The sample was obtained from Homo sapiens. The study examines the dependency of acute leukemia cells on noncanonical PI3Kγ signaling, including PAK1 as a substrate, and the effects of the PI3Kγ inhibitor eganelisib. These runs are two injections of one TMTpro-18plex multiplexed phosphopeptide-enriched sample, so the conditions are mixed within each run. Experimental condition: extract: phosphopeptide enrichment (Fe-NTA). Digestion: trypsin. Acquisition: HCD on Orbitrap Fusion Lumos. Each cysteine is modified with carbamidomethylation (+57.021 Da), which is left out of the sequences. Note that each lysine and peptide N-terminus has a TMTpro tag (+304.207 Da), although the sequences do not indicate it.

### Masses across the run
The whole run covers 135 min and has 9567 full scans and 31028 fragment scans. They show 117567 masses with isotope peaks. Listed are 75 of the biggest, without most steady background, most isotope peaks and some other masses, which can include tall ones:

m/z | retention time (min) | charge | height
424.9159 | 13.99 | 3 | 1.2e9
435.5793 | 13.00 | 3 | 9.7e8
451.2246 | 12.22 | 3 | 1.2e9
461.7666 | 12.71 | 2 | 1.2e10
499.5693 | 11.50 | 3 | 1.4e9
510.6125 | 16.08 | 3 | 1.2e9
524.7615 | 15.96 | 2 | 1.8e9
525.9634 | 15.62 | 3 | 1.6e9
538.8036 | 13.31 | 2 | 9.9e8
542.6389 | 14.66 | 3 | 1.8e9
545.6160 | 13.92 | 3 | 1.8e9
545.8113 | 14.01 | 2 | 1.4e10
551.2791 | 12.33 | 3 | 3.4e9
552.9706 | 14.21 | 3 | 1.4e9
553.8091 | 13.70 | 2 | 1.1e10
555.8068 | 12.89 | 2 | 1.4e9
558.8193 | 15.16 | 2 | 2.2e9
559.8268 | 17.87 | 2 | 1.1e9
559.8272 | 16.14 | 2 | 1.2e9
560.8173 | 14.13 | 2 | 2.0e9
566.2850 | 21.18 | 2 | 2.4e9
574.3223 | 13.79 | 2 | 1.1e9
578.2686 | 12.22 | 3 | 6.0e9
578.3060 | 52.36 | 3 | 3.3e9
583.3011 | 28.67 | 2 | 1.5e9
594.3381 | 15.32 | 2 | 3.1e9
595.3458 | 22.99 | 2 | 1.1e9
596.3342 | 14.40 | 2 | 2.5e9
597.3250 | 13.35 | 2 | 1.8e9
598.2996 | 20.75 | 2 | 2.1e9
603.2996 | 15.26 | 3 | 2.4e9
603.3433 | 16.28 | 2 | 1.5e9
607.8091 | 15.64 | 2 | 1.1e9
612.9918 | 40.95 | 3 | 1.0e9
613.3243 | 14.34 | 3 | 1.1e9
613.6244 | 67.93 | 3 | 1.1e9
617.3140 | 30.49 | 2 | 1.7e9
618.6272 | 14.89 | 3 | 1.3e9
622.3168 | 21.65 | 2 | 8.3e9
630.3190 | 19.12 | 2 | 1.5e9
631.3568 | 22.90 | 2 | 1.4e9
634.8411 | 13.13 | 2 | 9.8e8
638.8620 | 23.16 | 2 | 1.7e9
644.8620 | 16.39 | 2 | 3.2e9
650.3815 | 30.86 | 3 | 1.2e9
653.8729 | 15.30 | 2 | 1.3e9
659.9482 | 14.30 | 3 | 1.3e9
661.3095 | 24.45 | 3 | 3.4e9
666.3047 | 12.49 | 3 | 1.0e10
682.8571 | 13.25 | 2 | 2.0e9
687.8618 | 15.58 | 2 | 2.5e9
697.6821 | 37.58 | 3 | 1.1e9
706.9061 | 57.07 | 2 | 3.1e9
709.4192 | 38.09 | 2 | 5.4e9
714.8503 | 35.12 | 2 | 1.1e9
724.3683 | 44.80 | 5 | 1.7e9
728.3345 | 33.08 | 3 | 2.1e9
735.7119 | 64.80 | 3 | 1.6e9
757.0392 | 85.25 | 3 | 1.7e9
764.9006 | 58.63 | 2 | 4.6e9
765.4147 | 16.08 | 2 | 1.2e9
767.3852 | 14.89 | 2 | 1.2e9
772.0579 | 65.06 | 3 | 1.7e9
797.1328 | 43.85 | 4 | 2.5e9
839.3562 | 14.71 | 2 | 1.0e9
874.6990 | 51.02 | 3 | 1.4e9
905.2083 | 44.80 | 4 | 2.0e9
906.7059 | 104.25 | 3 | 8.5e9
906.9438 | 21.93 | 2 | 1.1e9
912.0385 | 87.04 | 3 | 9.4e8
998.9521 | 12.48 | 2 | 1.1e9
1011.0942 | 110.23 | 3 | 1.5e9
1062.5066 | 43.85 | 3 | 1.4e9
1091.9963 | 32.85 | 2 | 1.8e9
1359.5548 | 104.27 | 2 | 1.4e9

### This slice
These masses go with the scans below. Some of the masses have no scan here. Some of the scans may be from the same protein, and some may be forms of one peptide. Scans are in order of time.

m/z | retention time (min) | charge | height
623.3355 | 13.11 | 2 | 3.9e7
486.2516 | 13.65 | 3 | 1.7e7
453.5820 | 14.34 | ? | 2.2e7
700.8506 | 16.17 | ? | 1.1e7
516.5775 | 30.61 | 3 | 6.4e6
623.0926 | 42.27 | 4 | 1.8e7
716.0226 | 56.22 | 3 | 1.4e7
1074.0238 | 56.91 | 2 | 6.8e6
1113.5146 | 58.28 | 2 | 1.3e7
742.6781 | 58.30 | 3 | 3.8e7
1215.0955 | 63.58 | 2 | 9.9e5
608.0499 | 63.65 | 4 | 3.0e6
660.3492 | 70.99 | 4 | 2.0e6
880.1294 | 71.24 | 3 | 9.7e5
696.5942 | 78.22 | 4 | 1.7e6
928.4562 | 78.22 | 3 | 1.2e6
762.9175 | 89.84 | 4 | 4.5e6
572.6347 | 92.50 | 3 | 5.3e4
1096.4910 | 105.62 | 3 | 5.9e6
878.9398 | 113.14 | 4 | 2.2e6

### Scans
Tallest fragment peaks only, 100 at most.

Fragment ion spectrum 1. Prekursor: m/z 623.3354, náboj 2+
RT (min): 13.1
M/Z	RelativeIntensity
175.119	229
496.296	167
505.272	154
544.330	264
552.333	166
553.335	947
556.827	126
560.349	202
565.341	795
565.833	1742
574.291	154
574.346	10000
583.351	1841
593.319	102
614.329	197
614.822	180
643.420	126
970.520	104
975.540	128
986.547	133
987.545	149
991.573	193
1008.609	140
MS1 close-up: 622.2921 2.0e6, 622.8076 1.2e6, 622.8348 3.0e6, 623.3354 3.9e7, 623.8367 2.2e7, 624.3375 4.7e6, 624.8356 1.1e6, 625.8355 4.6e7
Call: LRS[+79.9663]ATASR
How sure: good
Peak identities:
175.12,y1
505.27,y5
574.29,y6-H3PO4
643.42,b3-H3PO4
574.35,prec-H3PO4²⁺
614.33,prec-H2O²⁺
614.82,prec-NH3²⁺

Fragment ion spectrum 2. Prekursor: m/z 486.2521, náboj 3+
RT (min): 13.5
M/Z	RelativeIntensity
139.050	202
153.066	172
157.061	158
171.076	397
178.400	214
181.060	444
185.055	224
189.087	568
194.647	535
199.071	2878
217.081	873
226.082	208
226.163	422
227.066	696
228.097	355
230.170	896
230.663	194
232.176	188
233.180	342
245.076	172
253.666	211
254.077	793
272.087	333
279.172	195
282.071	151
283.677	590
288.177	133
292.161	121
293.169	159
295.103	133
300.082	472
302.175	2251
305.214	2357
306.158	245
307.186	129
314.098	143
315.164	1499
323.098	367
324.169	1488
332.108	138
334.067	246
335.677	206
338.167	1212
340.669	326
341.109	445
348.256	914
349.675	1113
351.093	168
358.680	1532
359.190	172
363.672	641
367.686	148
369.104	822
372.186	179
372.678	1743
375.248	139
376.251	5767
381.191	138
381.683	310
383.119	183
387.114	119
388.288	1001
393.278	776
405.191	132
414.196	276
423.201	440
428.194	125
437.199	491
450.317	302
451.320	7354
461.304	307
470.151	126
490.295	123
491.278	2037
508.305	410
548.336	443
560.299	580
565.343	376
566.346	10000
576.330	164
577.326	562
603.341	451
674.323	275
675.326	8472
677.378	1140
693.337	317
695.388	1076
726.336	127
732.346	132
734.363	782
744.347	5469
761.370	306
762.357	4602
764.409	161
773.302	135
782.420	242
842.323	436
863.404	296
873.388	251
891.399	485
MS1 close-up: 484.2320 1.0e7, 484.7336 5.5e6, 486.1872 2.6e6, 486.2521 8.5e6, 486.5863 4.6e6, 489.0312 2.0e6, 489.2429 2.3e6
Call: ADS[-18.0106]DSEDK
How sure: good
Peak identities:
451.32,y1
226.16,y1²⁺
566.35,y2
283.68,y2²⁺
695.39,y3
782.42,y4
376.25,b1
491.28,b2
560.30,b3
675.33,b4
762.36,b5
891.40,b6
548.34,y2-H2O
677.38,y3-H2O
764.41,y4-H2O
744.35,b5-H2O
873.39,b6-H2O
348.26,a1
734.36,a5
863.40,a6
157.06,int DS[-18.0106]-CO
185.06,int DS[-18.0106]
189.09,int SE-CO
199.07,int SE-H2O
217.08,int SE
227.07,int ED-H2O
245.08,int ED
254.08,int S[-18.0106]DS-H2O
272.09,int S[-18.0106]DS
282.07,int DS[-18.0106]D-H2O
300.08,int DS[-18.0106]D
314.10,int DSE-H2O
332.11,int DSE
387.11,int DS[-18.0106]DS
305.21,whole tag

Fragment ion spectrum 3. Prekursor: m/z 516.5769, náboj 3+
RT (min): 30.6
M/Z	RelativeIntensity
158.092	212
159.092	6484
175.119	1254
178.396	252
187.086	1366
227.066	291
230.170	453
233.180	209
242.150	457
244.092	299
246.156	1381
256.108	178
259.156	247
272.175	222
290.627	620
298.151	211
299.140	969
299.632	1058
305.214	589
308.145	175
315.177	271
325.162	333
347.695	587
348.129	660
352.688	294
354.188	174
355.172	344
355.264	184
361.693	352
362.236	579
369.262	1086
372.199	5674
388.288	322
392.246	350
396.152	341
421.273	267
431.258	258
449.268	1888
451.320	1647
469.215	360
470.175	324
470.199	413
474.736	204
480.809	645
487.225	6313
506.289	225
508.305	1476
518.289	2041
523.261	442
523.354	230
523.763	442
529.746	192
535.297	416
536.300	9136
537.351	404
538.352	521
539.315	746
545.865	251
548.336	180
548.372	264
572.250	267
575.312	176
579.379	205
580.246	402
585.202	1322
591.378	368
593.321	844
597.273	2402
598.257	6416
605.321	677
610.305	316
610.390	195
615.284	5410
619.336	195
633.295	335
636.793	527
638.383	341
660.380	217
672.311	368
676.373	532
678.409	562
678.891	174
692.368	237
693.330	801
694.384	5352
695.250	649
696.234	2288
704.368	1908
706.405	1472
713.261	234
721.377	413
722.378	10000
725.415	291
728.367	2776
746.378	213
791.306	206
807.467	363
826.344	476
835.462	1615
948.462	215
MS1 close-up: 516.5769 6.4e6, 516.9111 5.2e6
Call: GSSWLQDGS[+79.9663]AR
How sure: firm
Peak identities:
175.12,y1
246.16,y2
470.18,y4
585.20,y5
713.26,y6
826.34,y7
362.24,b1
449.27,b2
536.30,b3
722.38,b4
835.46,b5
158.09,y1-NH3
315.18,y3-H3PO4
372.20,y4-H3PO4
487.23,y5-H3PO4
615.28,y6-H3PO4
695.25,y6-H2O
696.23,y6-NH3
308.15,y6-H3PO4²⁺
348.13,y6-H2O²⁺
728.37,y7-H3PO4
431.26,b2-H2O
518.29,b3-H2O
704.37,b4-H2O
421.27,a2
508.31,a3
694.38,a4
807.47,a5
242.15,int LQ
244.09,int QD
159.09,W immonium
305.21,whole tag

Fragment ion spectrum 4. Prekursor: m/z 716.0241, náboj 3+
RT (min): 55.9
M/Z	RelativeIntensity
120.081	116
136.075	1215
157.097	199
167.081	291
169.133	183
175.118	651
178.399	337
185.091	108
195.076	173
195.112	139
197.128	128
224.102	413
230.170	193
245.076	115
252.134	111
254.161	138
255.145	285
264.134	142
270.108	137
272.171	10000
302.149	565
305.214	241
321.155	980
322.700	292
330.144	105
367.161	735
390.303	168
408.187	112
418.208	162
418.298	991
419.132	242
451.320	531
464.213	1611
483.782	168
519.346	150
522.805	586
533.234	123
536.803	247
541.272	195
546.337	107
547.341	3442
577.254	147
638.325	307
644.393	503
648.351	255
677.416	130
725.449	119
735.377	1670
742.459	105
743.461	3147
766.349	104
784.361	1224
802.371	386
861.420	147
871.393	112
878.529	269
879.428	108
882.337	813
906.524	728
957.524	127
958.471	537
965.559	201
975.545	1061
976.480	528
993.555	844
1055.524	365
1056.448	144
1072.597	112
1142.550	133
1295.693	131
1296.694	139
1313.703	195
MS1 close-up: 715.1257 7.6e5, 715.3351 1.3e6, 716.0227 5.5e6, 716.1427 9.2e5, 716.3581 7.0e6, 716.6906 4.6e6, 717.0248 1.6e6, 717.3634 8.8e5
Call: LEPVYSPPGS[+79.9663]PPPGDPR
How sure: good
Other possibilities: LEPVYS[+79.9663]PPGSPPPGDPR (speculative)
The doubt is over which residue is modified.
Peak identities (top candidate):
175.12,y1
272.17,y2
541.27,y5
638.33,y6
735.38,y7
1056.45,y10
577.25,y11²⁺
418.30,b1
547.34,b2
644.39,b3
743.46,b4
906.52,b5
993.56,b6
254.16,y2-H2O
255.15,y2-NH3
861.42,y9-H3PO4
958.47,y10-H3PO4
1055.52,y11-H3PO4
1142.55,y12-H3PO4
725.45,b4-H2O
975.55,b6-H2O
1072.60,b7-H2O
1313.70,b10-H3PO4
390.30,a1
519.35,a2
878.53,a5
965.56,a6
157.10,int SP-CO
167.08,int SP-H2O
169.13,int PV-CO
185.09,int SP
195.11,int PP
197.13,int PV
252.13,int PPG
270.11,int PGD
367.16,int PPGD
419.13,int PPGS[+79.9663]
464.21,int PPPGD
136.08,Y immonium
305.21,whole tag

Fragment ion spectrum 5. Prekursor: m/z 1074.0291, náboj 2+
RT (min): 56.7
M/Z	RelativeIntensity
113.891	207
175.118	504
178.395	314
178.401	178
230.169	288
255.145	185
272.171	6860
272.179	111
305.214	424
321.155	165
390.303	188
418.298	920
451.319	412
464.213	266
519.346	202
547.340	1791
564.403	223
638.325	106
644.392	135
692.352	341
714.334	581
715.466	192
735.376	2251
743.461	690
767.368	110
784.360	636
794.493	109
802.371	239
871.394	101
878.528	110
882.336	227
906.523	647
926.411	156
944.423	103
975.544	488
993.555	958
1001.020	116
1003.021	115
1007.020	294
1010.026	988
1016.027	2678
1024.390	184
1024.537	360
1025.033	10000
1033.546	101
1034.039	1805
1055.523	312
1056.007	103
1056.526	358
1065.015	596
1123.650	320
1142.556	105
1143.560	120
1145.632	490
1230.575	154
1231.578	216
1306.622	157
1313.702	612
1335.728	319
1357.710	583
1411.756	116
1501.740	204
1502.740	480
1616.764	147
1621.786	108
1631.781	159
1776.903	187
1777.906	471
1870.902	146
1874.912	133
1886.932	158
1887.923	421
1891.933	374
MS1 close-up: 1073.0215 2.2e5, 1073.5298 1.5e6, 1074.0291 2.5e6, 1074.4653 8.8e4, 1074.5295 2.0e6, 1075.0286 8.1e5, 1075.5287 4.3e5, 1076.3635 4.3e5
Call: LEPVYSPPGS[+79.9663]PPPGDPR isolated at M+1
How sure: firm
Peak identities:
175.12,y1
272.17,y2
638.33,y6
735.38,y7
418.30,b1
547.34,b2
644.39,b3
743.46,b4
906.52,b5
993.56,b6
255.15,y2-NH3
1055.52,y11-H3PO4
1142.56,y12-H3PO4
1501.74,y15-H3PO4
975.54,b6-H2O
1313.70,b10-H3PO4
1776.90,b15-H3PO4
390.30,a1
519.35,a2
715.47,a4
878.53,a5
1024.54,prec-H3PO4²⁺
1065.02,prec-NH3²⁺
464.21,int PPPGD
305.21,whole tag
1025.03,prec-H3PO4²⁺ 13C
1056.53,y11-H3PO4 13C
1143.56,y12-H3PO4 13C
1502.74,y15-H3PO4 13C
1777.91,b15-H3PO4 13C

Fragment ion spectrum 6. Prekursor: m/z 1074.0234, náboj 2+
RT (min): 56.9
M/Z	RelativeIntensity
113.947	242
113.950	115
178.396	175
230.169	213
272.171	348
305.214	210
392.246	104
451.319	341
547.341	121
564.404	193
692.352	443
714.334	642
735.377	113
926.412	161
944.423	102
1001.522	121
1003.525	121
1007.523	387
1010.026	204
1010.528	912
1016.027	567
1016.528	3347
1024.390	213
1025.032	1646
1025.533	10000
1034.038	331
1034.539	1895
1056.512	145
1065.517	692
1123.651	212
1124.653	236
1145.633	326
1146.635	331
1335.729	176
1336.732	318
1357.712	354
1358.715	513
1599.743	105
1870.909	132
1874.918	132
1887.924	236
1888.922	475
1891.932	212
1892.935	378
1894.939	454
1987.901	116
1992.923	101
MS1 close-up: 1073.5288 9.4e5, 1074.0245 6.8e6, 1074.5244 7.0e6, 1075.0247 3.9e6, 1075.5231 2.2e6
Call: none found

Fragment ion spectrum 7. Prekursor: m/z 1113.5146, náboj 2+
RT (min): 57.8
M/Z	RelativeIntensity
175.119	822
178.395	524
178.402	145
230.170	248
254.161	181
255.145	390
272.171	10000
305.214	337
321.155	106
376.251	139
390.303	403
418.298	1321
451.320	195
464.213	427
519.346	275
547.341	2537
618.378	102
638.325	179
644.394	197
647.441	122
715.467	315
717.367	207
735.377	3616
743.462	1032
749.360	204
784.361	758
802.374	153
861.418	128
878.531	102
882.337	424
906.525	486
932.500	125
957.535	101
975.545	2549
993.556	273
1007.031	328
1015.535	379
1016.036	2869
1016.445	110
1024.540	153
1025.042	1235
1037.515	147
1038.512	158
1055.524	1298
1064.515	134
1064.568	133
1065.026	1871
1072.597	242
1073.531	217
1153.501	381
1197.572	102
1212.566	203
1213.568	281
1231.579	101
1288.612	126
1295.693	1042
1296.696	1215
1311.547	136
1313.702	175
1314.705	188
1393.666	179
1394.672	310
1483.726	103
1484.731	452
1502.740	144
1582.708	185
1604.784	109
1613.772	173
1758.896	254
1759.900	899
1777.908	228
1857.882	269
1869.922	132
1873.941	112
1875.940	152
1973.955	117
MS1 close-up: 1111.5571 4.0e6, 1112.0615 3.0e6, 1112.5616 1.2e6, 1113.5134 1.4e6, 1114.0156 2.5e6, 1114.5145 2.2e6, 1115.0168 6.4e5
Compared with scan 4, this peptide measures about 79.96 Da heavier. Recurring here: scan 4's b2, b3, b4, b5, y1, y2, y6 and y7. Shifted by that mass: that scan's b6 to 1073.53.
Call: LEPVYS[+79.9663]PPGS[+79.9663]PPPGDPR
How sure: firm
Peak identities:
175.12,y1
272.17,y2
638.33,y6
735.38,y7
1153.50,y11
418.30,b1
547.34,b2
644.39,b3
743.46,b4
906.53,b5
1073.53,b6
254.16,y2-H2O
255.15,y2-NH3
717.37,y7-H2O
861.42,y9-H3PO4
975.55,b6-H3PO4
1072.60,b7-H3PO4
1393.67,b10-H3PO4
390.30,a1
519.35,a2
715.47,a4
878.53,a5
1064.52,prec-H3PO4²⁺
464.21,int PPPGD
305.21,whole tag

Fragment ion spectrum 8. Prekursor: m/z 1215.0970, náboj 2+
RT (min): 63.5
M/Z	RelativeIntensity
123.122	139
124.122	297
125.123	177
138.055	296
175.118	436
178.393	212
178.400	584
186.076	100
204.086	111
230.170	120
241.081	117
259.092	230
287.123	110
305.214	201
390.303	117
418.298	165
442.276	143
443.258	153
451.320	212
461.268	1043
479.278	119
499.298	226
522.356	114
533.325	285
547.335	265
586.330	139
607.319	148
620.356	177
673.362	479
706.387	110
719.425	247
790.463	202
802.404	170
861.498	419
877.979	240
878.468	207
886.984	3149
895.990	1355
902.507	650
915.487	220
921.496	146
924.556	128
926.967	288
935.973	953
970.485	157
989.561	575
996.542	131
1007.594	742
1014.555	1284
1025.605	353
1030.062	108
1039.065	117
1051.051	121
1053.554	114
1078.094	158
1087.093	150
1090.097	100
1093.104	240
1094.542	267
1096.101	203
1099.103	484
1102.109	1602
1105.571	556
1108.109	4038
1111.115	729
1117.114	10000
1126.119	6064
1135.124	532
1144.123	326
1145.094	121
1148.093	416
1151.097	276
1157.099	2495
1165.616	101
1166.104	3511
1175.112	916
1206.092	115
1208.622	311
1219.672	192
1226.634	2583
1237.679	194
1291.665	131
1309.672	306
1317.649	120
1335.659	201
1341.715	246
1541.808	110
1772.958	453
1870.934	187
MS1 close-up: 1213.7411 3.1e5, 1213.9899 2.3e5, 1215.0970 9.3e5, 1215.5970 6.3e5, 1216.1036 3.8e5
Call: SS[+79.9663]PPLRT[+79.9663]PDVLESSGPAVR
How sure: good
Peak identities:
175.12,y1
442.28,y4
499.30,y5
586.33,y6
673.36,y7
802.40,y8
915.49,y9
1014.56,y10
1226.63,y12
1870.93,y17
935.97,y17²⁺
996.54,y10-H2O
1208.62,y12-H2O
1309.67,y13-H3PO4
1772.96,y17-H3PO4
886.98,y17-H3PO4²⁺
926.97,y17-H2O²⁺
970.49,y18-H3PO4²⁺
461.27,b2-H3PO4
924.56,b6-H3PO4
1105.57,b7-H3PO4
1317.65,b9-H3PO4
1166.10,prec-H3PO4²⁺
1206.09,prec-H2O²⁺
305.21,whole tag

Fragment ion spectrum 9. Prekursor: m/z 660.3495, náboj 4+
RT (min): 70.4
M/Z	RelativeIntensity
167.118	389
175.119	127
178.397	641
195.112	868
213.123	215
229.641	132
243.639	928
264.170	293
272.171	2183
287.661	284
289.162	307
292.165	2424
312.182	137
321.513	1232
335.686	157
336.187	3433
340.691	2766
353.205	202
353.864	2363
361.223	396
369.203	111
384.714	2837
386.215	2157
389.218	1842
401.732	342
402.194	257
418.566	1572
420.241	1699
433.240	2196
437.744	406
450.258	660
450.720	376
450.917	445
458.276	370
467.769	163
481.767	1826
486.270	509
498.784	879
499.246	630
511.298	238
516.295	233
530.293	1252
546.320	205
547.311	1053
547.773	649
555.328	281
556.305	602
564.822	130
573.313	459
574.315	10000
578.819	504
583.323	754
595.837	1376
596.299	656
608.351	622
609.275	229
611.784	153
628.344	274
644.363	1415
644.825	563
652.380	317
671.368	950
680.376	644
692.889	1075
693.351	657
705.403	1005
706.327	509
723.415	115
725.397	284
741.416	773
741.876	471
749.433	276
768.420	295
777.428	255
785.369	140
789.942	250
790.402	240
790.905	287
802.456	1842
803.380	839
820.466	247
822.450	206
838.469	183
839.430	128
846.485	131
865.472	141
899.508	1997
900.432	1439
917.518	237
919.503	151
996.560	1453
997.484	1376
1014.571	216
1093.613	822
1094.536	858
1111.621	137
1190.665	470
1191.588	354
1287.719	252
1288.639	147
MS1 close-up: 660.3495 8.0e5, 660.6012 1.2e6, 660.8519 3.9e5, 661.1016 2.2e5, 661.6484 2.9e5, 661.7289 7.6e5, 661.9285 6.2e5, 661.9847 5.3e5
Call: DPGPPPPPPPPPPPPPPPGLS[+79.9663]PR
How sure: firm
Peak identities:
175.12,y1
272.17,y2
609.28,y5
706.33,y6
803.38,y7
402.19,y7²⁺
900.43,y8
450.72,y8²⁺
997.48,y9
499.25,y9²⁺
1094.54,y10
547.77,y10²⁺
1191.59,y11
596.30,y11²⁺
1288.64,y12
644.83,y12²⁺
693.35,y13²⁺
741.88,y14²⁺
790.40,y15²⁺
420.24,b1
574.32,b3
671.37,b4
768.42,b5
865.47,b6
511.30,y5-H3PO4
608.35,y6-H3PO4
705.40,y7-H3PO4
785.37,y7-H2O
353.21,y7-H3PO4²⁺
802.46,y8-H3PO4
401.73,y8-H3PO4²⁺
899.51,y9-H3PO4
450.26,y9-H3PO4²⁺
996.56,y10-H3PO4
498.78,y10-H3PO4²⁺
1093.61,y11-H3PO4
547.31,y11-H3PO4²⁺
1190.67,y12-H3PO4
595.84,y12-H3PO4²⁺
1287.72,y13-H3PO4
644.36,y13-H3PO4²⁺
692.89,y14-H3PO4²⁺
741.42,y15-H3PO4²⁺
789.94,y16-H3PO4²⁺
838.47,y17-H3PO4²⁺
556.31,b3-H2O
546.32,a3
167.12,int PP-CO
195.11,int PP
292.17,int PPP
389.22,int PPPP
486.27,int PPPPP
583.32,int PPPPPP
790.91,y15²⁺ 13C

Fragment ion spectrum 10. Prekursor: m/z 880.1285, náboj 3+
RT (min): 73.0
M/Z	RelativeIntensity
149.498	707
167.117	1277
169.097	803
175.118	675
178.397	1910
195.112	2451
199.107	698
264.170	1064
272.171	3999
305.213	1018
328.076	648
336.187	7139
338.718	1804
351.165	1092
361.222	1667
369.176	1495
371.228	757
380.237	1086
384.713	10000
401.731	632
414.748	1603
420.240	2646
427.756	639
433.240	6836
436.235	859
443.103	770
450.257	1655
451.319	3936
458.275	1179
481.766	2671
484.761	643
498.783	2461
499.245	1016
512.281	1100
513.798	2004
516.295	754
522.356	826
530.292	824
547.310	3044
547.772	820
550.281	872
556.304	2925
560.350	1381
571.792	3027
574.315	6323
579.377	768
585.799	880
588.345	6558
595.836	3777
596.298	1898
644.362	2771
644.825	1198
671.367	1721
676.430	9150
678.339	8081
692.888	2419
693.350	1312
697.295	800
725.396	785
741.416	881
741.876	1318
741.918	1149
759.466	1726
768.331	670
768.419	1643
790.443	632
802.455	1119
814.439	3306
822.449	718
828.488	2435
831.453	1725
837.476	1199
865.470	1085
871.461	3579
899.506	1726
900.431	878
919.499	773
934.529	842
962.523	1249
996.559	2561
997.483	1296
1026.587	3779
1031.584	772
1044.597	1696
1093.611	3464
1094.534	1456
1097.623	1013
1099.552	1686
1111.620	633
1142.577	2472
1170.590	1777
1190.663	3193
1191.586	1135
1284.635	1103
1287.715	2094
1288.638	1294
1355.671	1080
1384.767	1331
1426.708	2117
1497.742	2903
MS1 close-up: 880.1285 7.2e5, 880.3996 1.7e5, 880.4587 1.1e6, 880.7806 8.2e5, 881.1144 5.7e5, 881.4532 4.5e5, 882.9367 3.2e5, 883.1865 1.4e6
Same neutral mass as scan 9, in a different charge state, but 3 min later. Shared peaks include that scan's y10, y10²⁺, y11, y11²⁺, y12, y12²⁺, y13²⁺ and y14²⁺.
Call: DPGPPPPPPPPPPPPPPPGLS[+79.9663]PR
How sure: firm
Peak identities:
175.12,y1
272.17,y2
900.43,y8
997.48,y9
499.25,y9²⁺
1094.53,y10
547.77,y10²⁺
1191.59,y11
596.30,y11²⁺
1288.64,y12
644.83,y12²⁺
693.35,y13²⁺
741.88,y14²⁺
420.24,b1
574.32,b3
671.37,b4
768.42,b5
865.47,b6
962.52,b7
802.46,y8-H3PO4
401.73,y8-H3PO4²⁺
899.51,y9-H3PO4
450.26,y9-H3PO4²⁺
996.56,y10-H3PO4
498.78,y10-H3PO4²⁺
1093.61,y11-H3PO4
547.31,y11-H3PO4²⁺
1190.66,y12-H3PO4
595.84,y12-H3PO4²⁺
1287.72,y13-H3PO4
644.36,y13-H3PO4²⁺
1384.77,y14-H3PO4
692.89,y14-H3PO4²⁺
741.42,y15-H3PO4²⁺
556.30,b3-H2O
837.48,a6
934.53,a7
305.21,whole tag
741.92,y15-H3PO4²⁺ 13C

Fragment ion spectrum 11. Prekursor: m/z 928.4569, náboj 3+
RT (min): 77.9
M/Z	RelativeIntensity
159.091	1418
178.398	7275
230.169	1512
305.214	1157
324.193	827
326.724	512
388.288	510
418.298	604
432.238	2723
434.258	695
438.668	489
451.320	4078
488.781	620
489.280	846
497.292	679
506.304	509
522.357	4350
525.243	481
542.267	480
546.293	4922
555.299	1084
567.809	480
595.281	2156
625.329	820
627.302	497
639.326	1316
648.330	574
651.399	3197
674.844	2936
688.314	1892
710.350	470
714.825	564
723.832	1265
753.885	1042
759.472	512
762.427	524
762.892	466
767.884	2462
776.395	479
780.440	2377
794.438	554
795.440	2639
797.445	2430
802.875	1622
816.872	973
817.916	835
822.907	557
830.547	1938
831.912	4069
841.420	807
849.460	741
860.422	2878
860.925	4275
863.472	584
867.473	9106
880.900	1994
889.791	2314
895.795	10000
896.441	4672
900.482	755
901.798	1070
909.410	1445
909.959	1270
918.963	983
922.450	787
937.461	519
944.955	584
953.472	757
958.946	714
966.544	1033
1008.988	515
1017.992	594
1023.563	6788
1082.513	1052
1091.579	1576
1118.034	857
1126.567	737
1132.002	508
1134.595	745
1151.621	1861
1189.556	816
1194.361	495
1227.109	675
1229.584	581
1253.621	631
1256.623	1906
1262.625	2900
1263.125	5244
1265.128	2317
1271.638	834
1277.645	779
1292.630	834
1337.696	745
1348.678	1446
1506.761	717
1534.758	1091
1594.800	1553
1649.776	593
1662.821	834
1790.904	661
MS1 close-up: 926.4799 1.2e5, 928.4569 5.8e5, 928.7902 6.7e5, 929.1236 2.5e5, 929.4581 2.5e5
Call: EGRFS[+79.9663]LDGEAWQGVSEEAK
How sure: firm
Peak identities:
451.32,y1
522.36,y2
651.40,y3
780.44,y4
867.47,y5
966.54,y6
1023.56,y7
1151.62,y8
1337.70,y9
1594.80,y12
434.26,b1
324.19,b3²⁺
1189.56,b7
595.28,b7²⁺
688.31,b9²⁺
723.83,b10²⁺
816.87,b11²⁺
880.90,b12²⁺
909.41,b13²⁺
958.95,b14²⁺
762.43,y4-H2O
849.46,y5-H2O
1134.60,y8-NH3
1126.57,y18-H3PO4²⁺
863.47,b5-H3PO4
432.24,b5-H3PO4²⁺
488.78,b6-H3PO4²⁺
1091.58,b7-H3PO4
546.29,b7-H3PO4²⁺
1277.65,b9-H3PO4
639.33,b9-H3PO4²⁺
1348.68,b10-H3PO4
674.84,b10-H3PO4²⁺
714.83,b10-H2O²⁺
1534.76,b11-H3PO4
767.88,b11-H3PO4²⁺
1662.82,b12-H3PO4
831.91,b12-H3PO4²⁺
860.42,b13-H3PO4²⁺
909.96,b14-H3PO4²⁺
953.47,b15-H3PO4²⁺
1017.99,b16-H3PO4²⁺
1082.51,b17-H3PO4²⁺
1118.03,b18-H3PO4²⁺
895.80,prec-H3PO4³⁺
922.45,prec-H2O³⁺
159.09,W immonium
305.21,whole tag
860.93,b13-H3PO4²⁺ 13C

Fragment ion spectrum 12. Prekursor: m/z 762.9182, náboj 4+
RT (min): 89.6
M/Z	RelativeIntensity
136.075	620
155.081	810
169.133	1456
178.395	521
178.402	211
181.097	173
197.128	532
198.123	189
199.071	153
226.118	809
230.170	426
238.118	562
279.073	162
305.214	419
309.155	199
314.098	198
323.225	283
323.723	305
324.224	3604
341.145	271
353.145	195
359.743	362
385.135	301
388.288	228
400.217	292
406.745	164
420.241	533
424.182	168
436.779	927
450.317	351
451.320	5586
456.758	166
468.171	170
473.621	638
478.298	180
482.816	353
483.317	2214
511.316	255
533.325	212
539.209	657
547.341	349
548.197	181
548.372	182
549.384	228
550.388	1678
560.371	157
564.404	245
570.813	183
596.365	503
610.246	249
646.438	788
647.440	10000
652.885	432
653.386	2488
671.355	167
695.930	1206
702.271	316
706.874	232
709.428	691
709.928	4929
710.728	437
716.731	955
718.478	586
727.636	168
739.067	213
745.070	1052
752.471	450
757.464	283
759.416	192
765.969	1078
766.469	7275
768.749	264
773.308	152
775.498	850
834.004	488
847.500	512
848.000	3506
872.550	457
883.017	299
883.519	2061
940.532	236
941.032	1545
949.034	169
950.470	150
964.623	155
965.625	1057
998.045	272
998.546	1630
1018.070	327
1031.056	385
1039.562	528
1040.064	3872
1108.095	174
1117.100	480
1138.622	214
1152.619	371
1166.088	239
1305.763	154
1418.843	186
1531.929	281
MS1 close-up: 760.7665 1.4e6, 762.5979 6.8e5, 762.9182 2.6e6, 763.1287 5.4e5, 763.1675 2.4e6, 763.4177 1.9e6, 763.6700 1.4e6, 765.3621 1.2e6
Call: DLKPENILYADDT[+79.9663]PGAPVK
How sure: firm
Peak identities:
451.32,y1
550.39,y2
647.44,y3
324.22,y3²⁺
718.48,y4
359.74,y4²⁺
775.50,y5
872.55,y6
436.78,y6²⁺
420.24,b1
533.33,b2
965.63,b3
483.32,b3²⁺
596.37,b5²⁺
1305.76,b6
653.39,b6²⁺
1418.84,b7
709.93,b7²⁺
1531.93,b8
766.47,b8²⁺
848.00,b9²⁺
883.52,b10²⁺
941.03,b11²⁺
998.55,b12²⁺
1166.09,b15²⁺
478.30,y7-H3PO4²⁺
757.46,b8-H2O²⁺
1040.06,b13-H3PO4²⁺
1117.10,b15-H3PO4²⁺
1152.62,b16-H3PO4²⁺
155.08,int PG
169.13,int PV-CO
197.13,int PV
226.12,int PGA
279.07,int T[+79.9663]P
341.15,int PEN
136.08,Y immonium
305.21,whole tag

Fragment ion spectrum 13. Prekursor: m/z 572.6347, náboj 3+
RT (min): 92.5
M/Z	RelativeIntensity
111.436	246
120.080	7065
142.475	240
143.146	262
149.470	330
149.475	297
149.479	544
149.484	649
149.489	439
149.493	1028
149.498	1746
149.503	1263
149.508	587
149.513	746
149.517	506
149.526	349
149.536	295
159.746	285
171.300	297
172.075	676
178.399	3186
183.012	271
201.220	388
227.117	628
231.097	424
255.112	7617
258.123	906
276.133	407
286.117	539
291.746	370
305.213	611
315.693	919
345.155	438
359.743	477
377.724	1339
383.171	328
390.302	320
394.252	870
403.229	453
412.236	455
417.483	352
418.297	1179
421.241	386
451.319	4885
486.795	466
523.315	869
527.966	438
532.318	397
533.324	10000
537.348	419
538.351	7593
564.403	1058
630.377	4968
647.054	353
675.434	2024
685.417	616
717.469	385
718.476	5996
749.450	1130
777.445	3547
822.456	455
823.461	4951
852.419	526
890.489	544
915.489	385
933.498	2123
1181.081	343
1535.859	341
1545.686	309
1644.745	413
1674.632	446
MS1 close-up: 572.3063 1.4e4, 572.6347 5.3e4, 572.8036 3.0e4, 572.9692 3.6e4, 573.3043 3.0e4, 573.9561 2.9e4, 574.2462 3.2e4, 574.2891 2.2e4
Call: LDPFSS[+79.9663]FSK
How sure: firm
Peak identities:
451.32,y1
538.35,y2
685.42,y3
852.42,y4
418.30,b1
533.32,b2
630.38,b3
777.45,b4
377.72,y4-H3PO4²⁺
421.24,y5-H3PO4²⁺
933.50,b6-H3PO4
390.30,a1
749.45,a4
120.08,F immonium
305.21,whole tag

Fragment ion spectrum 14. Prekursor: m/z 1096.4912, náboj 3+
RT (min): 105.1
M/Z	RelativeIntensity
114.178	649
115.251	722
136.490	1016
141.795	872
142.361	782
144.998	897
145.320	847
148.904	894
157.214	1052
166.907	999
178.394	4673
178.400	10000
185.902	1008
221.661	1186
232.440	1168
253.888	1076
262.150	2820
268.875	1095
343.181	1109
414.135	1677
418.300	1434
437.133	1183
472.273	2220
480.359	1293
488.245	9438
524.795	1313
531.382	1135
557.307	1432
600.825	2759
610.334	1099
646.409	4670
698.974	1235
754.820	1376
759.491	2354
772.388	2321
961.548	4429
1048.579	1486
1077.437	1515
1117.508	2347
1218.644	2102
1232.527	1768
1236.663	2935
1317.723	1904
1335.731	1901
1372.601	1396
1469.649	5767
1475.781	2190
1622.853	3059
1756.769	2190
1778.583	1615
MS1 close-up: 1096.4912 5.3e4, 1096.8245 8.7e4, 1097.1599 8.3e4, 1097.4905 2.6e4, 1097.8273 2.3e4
Call: LLDLSDSTSVAS[+79.9663]FPS[+79.9663]ADETDGNLPESR
How sure: firm
Peak identities:
262.15,y2
488.25,y4
772.39,y7
1117.51,y10
1232.53,y11
418.30,b1
531.38,b2
646.41,b3
759.49,b4
961.55,b6
1048.58,b7
1236.66,b9
1335.73,b10
1372.60,y13-H3PO4
1469.65,y14-H3PO4
1218.64,b9-H2O
1317.72,b10-H2O
1475.78,b12-H3PO4
1622.85,b13-H3PO4

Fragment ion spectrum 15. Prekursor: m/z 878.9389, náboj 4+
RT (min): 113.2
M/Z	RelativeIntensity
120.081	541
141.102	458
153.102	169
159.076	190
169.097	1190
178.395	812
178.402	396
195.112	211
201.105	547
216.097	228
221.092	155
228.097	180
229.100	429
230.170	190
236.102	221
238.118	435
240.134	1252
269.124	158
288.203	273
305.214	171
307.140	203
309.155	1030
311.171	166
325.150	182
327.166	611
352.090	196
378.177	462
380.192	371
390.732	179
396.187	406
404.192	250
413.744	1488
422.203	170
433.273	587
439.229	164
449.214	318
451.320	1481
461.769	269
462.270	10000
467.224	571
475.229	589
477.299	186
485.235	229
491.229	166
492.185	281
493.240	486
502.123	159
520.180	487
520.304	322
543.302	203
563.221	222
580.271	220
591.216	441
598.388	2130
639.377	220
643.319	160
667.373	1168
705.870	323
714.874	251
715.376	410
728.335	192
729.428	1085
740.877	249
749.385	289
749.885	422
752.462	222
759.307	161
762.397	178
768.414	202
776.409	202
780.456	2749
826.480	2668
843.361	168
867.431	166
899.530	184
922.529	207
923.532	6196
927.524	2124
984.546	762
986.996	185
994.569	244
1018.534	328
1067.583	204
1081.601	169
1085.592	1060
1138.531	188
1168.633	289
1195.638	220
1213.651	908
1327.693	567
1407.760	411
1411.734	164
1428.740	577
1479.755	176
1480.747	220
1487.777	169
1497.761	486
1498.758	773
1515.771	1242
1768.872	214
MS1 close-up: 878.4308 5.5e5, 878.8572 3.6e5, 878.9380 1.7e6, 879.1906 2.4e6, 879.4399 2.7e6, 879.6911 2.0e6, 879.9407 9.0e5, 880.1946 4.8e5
Call: QSFLFGTQNTSPSS[+79.9663]PAAPAASSAPPMFK
How sure: tentative
Other possibilities: QSFLFGTQNTSPS[+79.9663]SPAAPAASSAPPMFK (speculative); QSFLFGTQNTS[+79.9663]PSSPAAPAASSAPPMFK (speculative)
The doubt is over which residue is modified.
Peak identities (top candidate):
451.32,y1
598.39,y2
729.43,y3
826.48,y4
413.74,y4²⁺
923.53,y5
462.27,y5²⁺
994.57,y6
1081.60,y7
1168.63,y8
1407.76,y11
433.27,b1
520.30,b2
667.37,b3
780.46,b4
927.52,b5
984.55,b6
1085.59,b7
1213.65,b8
1327.69,b9
1428.74,b10
1515.77,b11
1067.58,b7-H2O
1195.64,b8-H2O
1497.76,b11-H2O
1498.76,b11-NH3
1768.87,b14-H3PO4
639.38,a3
752.46,a4
899.53,a5
1487.78,a11
141.10,int PA-CO
159.08,int GT
169.10,int PA
195.11,int PP
201.11,int PM-CO
216.10,int NT
229.10,int PM
240.13,int PAA
311.17,int AAPA
327.17,int PAAS
352.09,int PSS[+79.9663]
485.24,int PAASSA
520.18,int PSS[+79.9663]PA
591.22,int PSS[+79.9663]PAA
120.08,F immonium
305.21,whole tag

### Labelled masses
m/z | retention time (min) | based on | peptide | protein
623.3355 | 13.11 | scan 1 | LRS[+79.9663]ATASR | RPS6KA4
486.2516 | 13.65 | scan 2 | ADS[-18.0106]DSEDK | CBX1
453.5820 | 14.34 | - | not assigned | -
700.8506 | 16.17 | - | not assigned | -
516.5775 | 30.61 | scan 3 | GSSWLQDGS[+79.9663]AR | RPS6KA4
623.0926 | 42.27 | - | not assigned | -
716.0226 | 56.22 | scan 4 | LEPVYSPPGS[+79.9663]PPPGDPR (site uncertain) | RPS6KA4
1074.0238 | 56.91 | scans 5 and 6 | LEPVYSPPGS[+79.9663]PPPGDPR isolated at M+1 | RPS6KA4
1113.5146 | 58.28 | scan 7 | LEPVYS[+79.9663]PPGS[+79.9663]PPPGDPR | RPS6KA4
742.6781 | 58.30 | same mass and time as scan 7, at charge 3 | LEPVYS[+79.9663]PPGS[+79.9663]PPPGDPR | RPS6KA4
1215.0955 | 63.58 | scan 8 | SS[+79.9663]PPLRT[+79.9663]PDVLESSGPAVR | RPS6KA4
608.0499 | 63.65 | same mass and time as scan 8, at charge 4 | SS[+79.9663]PPLRT[+79.9663]PDVLESSGPAVR | RPS6KA4
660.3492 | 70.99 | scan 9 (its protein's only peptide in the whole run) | DPGPPPPPPPPPPPPPPPGLS[+79.9663]PR | HOXB4 (rests on one peptide)
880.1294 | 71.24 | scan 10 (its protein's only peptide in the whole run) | DPGPPPPPPPPPPPPPPPGLS[+79.9663]PR | HOXB4 (rests on one peptide)
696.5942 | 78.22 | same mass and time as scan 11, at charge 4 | EGRFS[+79.9663]LDGEAWQGVSEEAK | RPS6KA4
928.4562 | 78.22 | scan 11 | EGRFS[+79.9663]LDGEAWQGVSEEAK | RPS6KA4
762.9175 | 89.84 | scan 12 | DLKPENILYADDT[+79.9663]PGAPVK | RPS6KA4
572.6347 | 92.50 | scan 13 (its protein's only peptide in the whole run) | LDPFSS[+79.9663]FSK | CUX1 (rests on one peptide)
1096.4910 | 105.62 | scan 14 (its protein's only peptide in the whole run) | LLDLSDSTSVAS[+79.9663]FPS[+79.9663]ADETDGNLPESR | ROCK1 (rests on one peptide)
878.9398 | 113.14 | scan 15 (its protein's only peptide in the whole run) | QSFLFGTQNTSPSS[+79.9663]PAAPAASSAPPMFK (site uncertain) | POM121 (rests on one peptide)

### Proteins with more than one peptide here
- Scans 1, 3, 4, 5, 7, 8, 11 and 12: 6 peptides of Ribosomal protein S6 kinase alpha-4 (RPS6KA4, O75676). These scans cover residues 338-354, 530-548, 630-648, 670-699 and 735-742 of its 772 residues.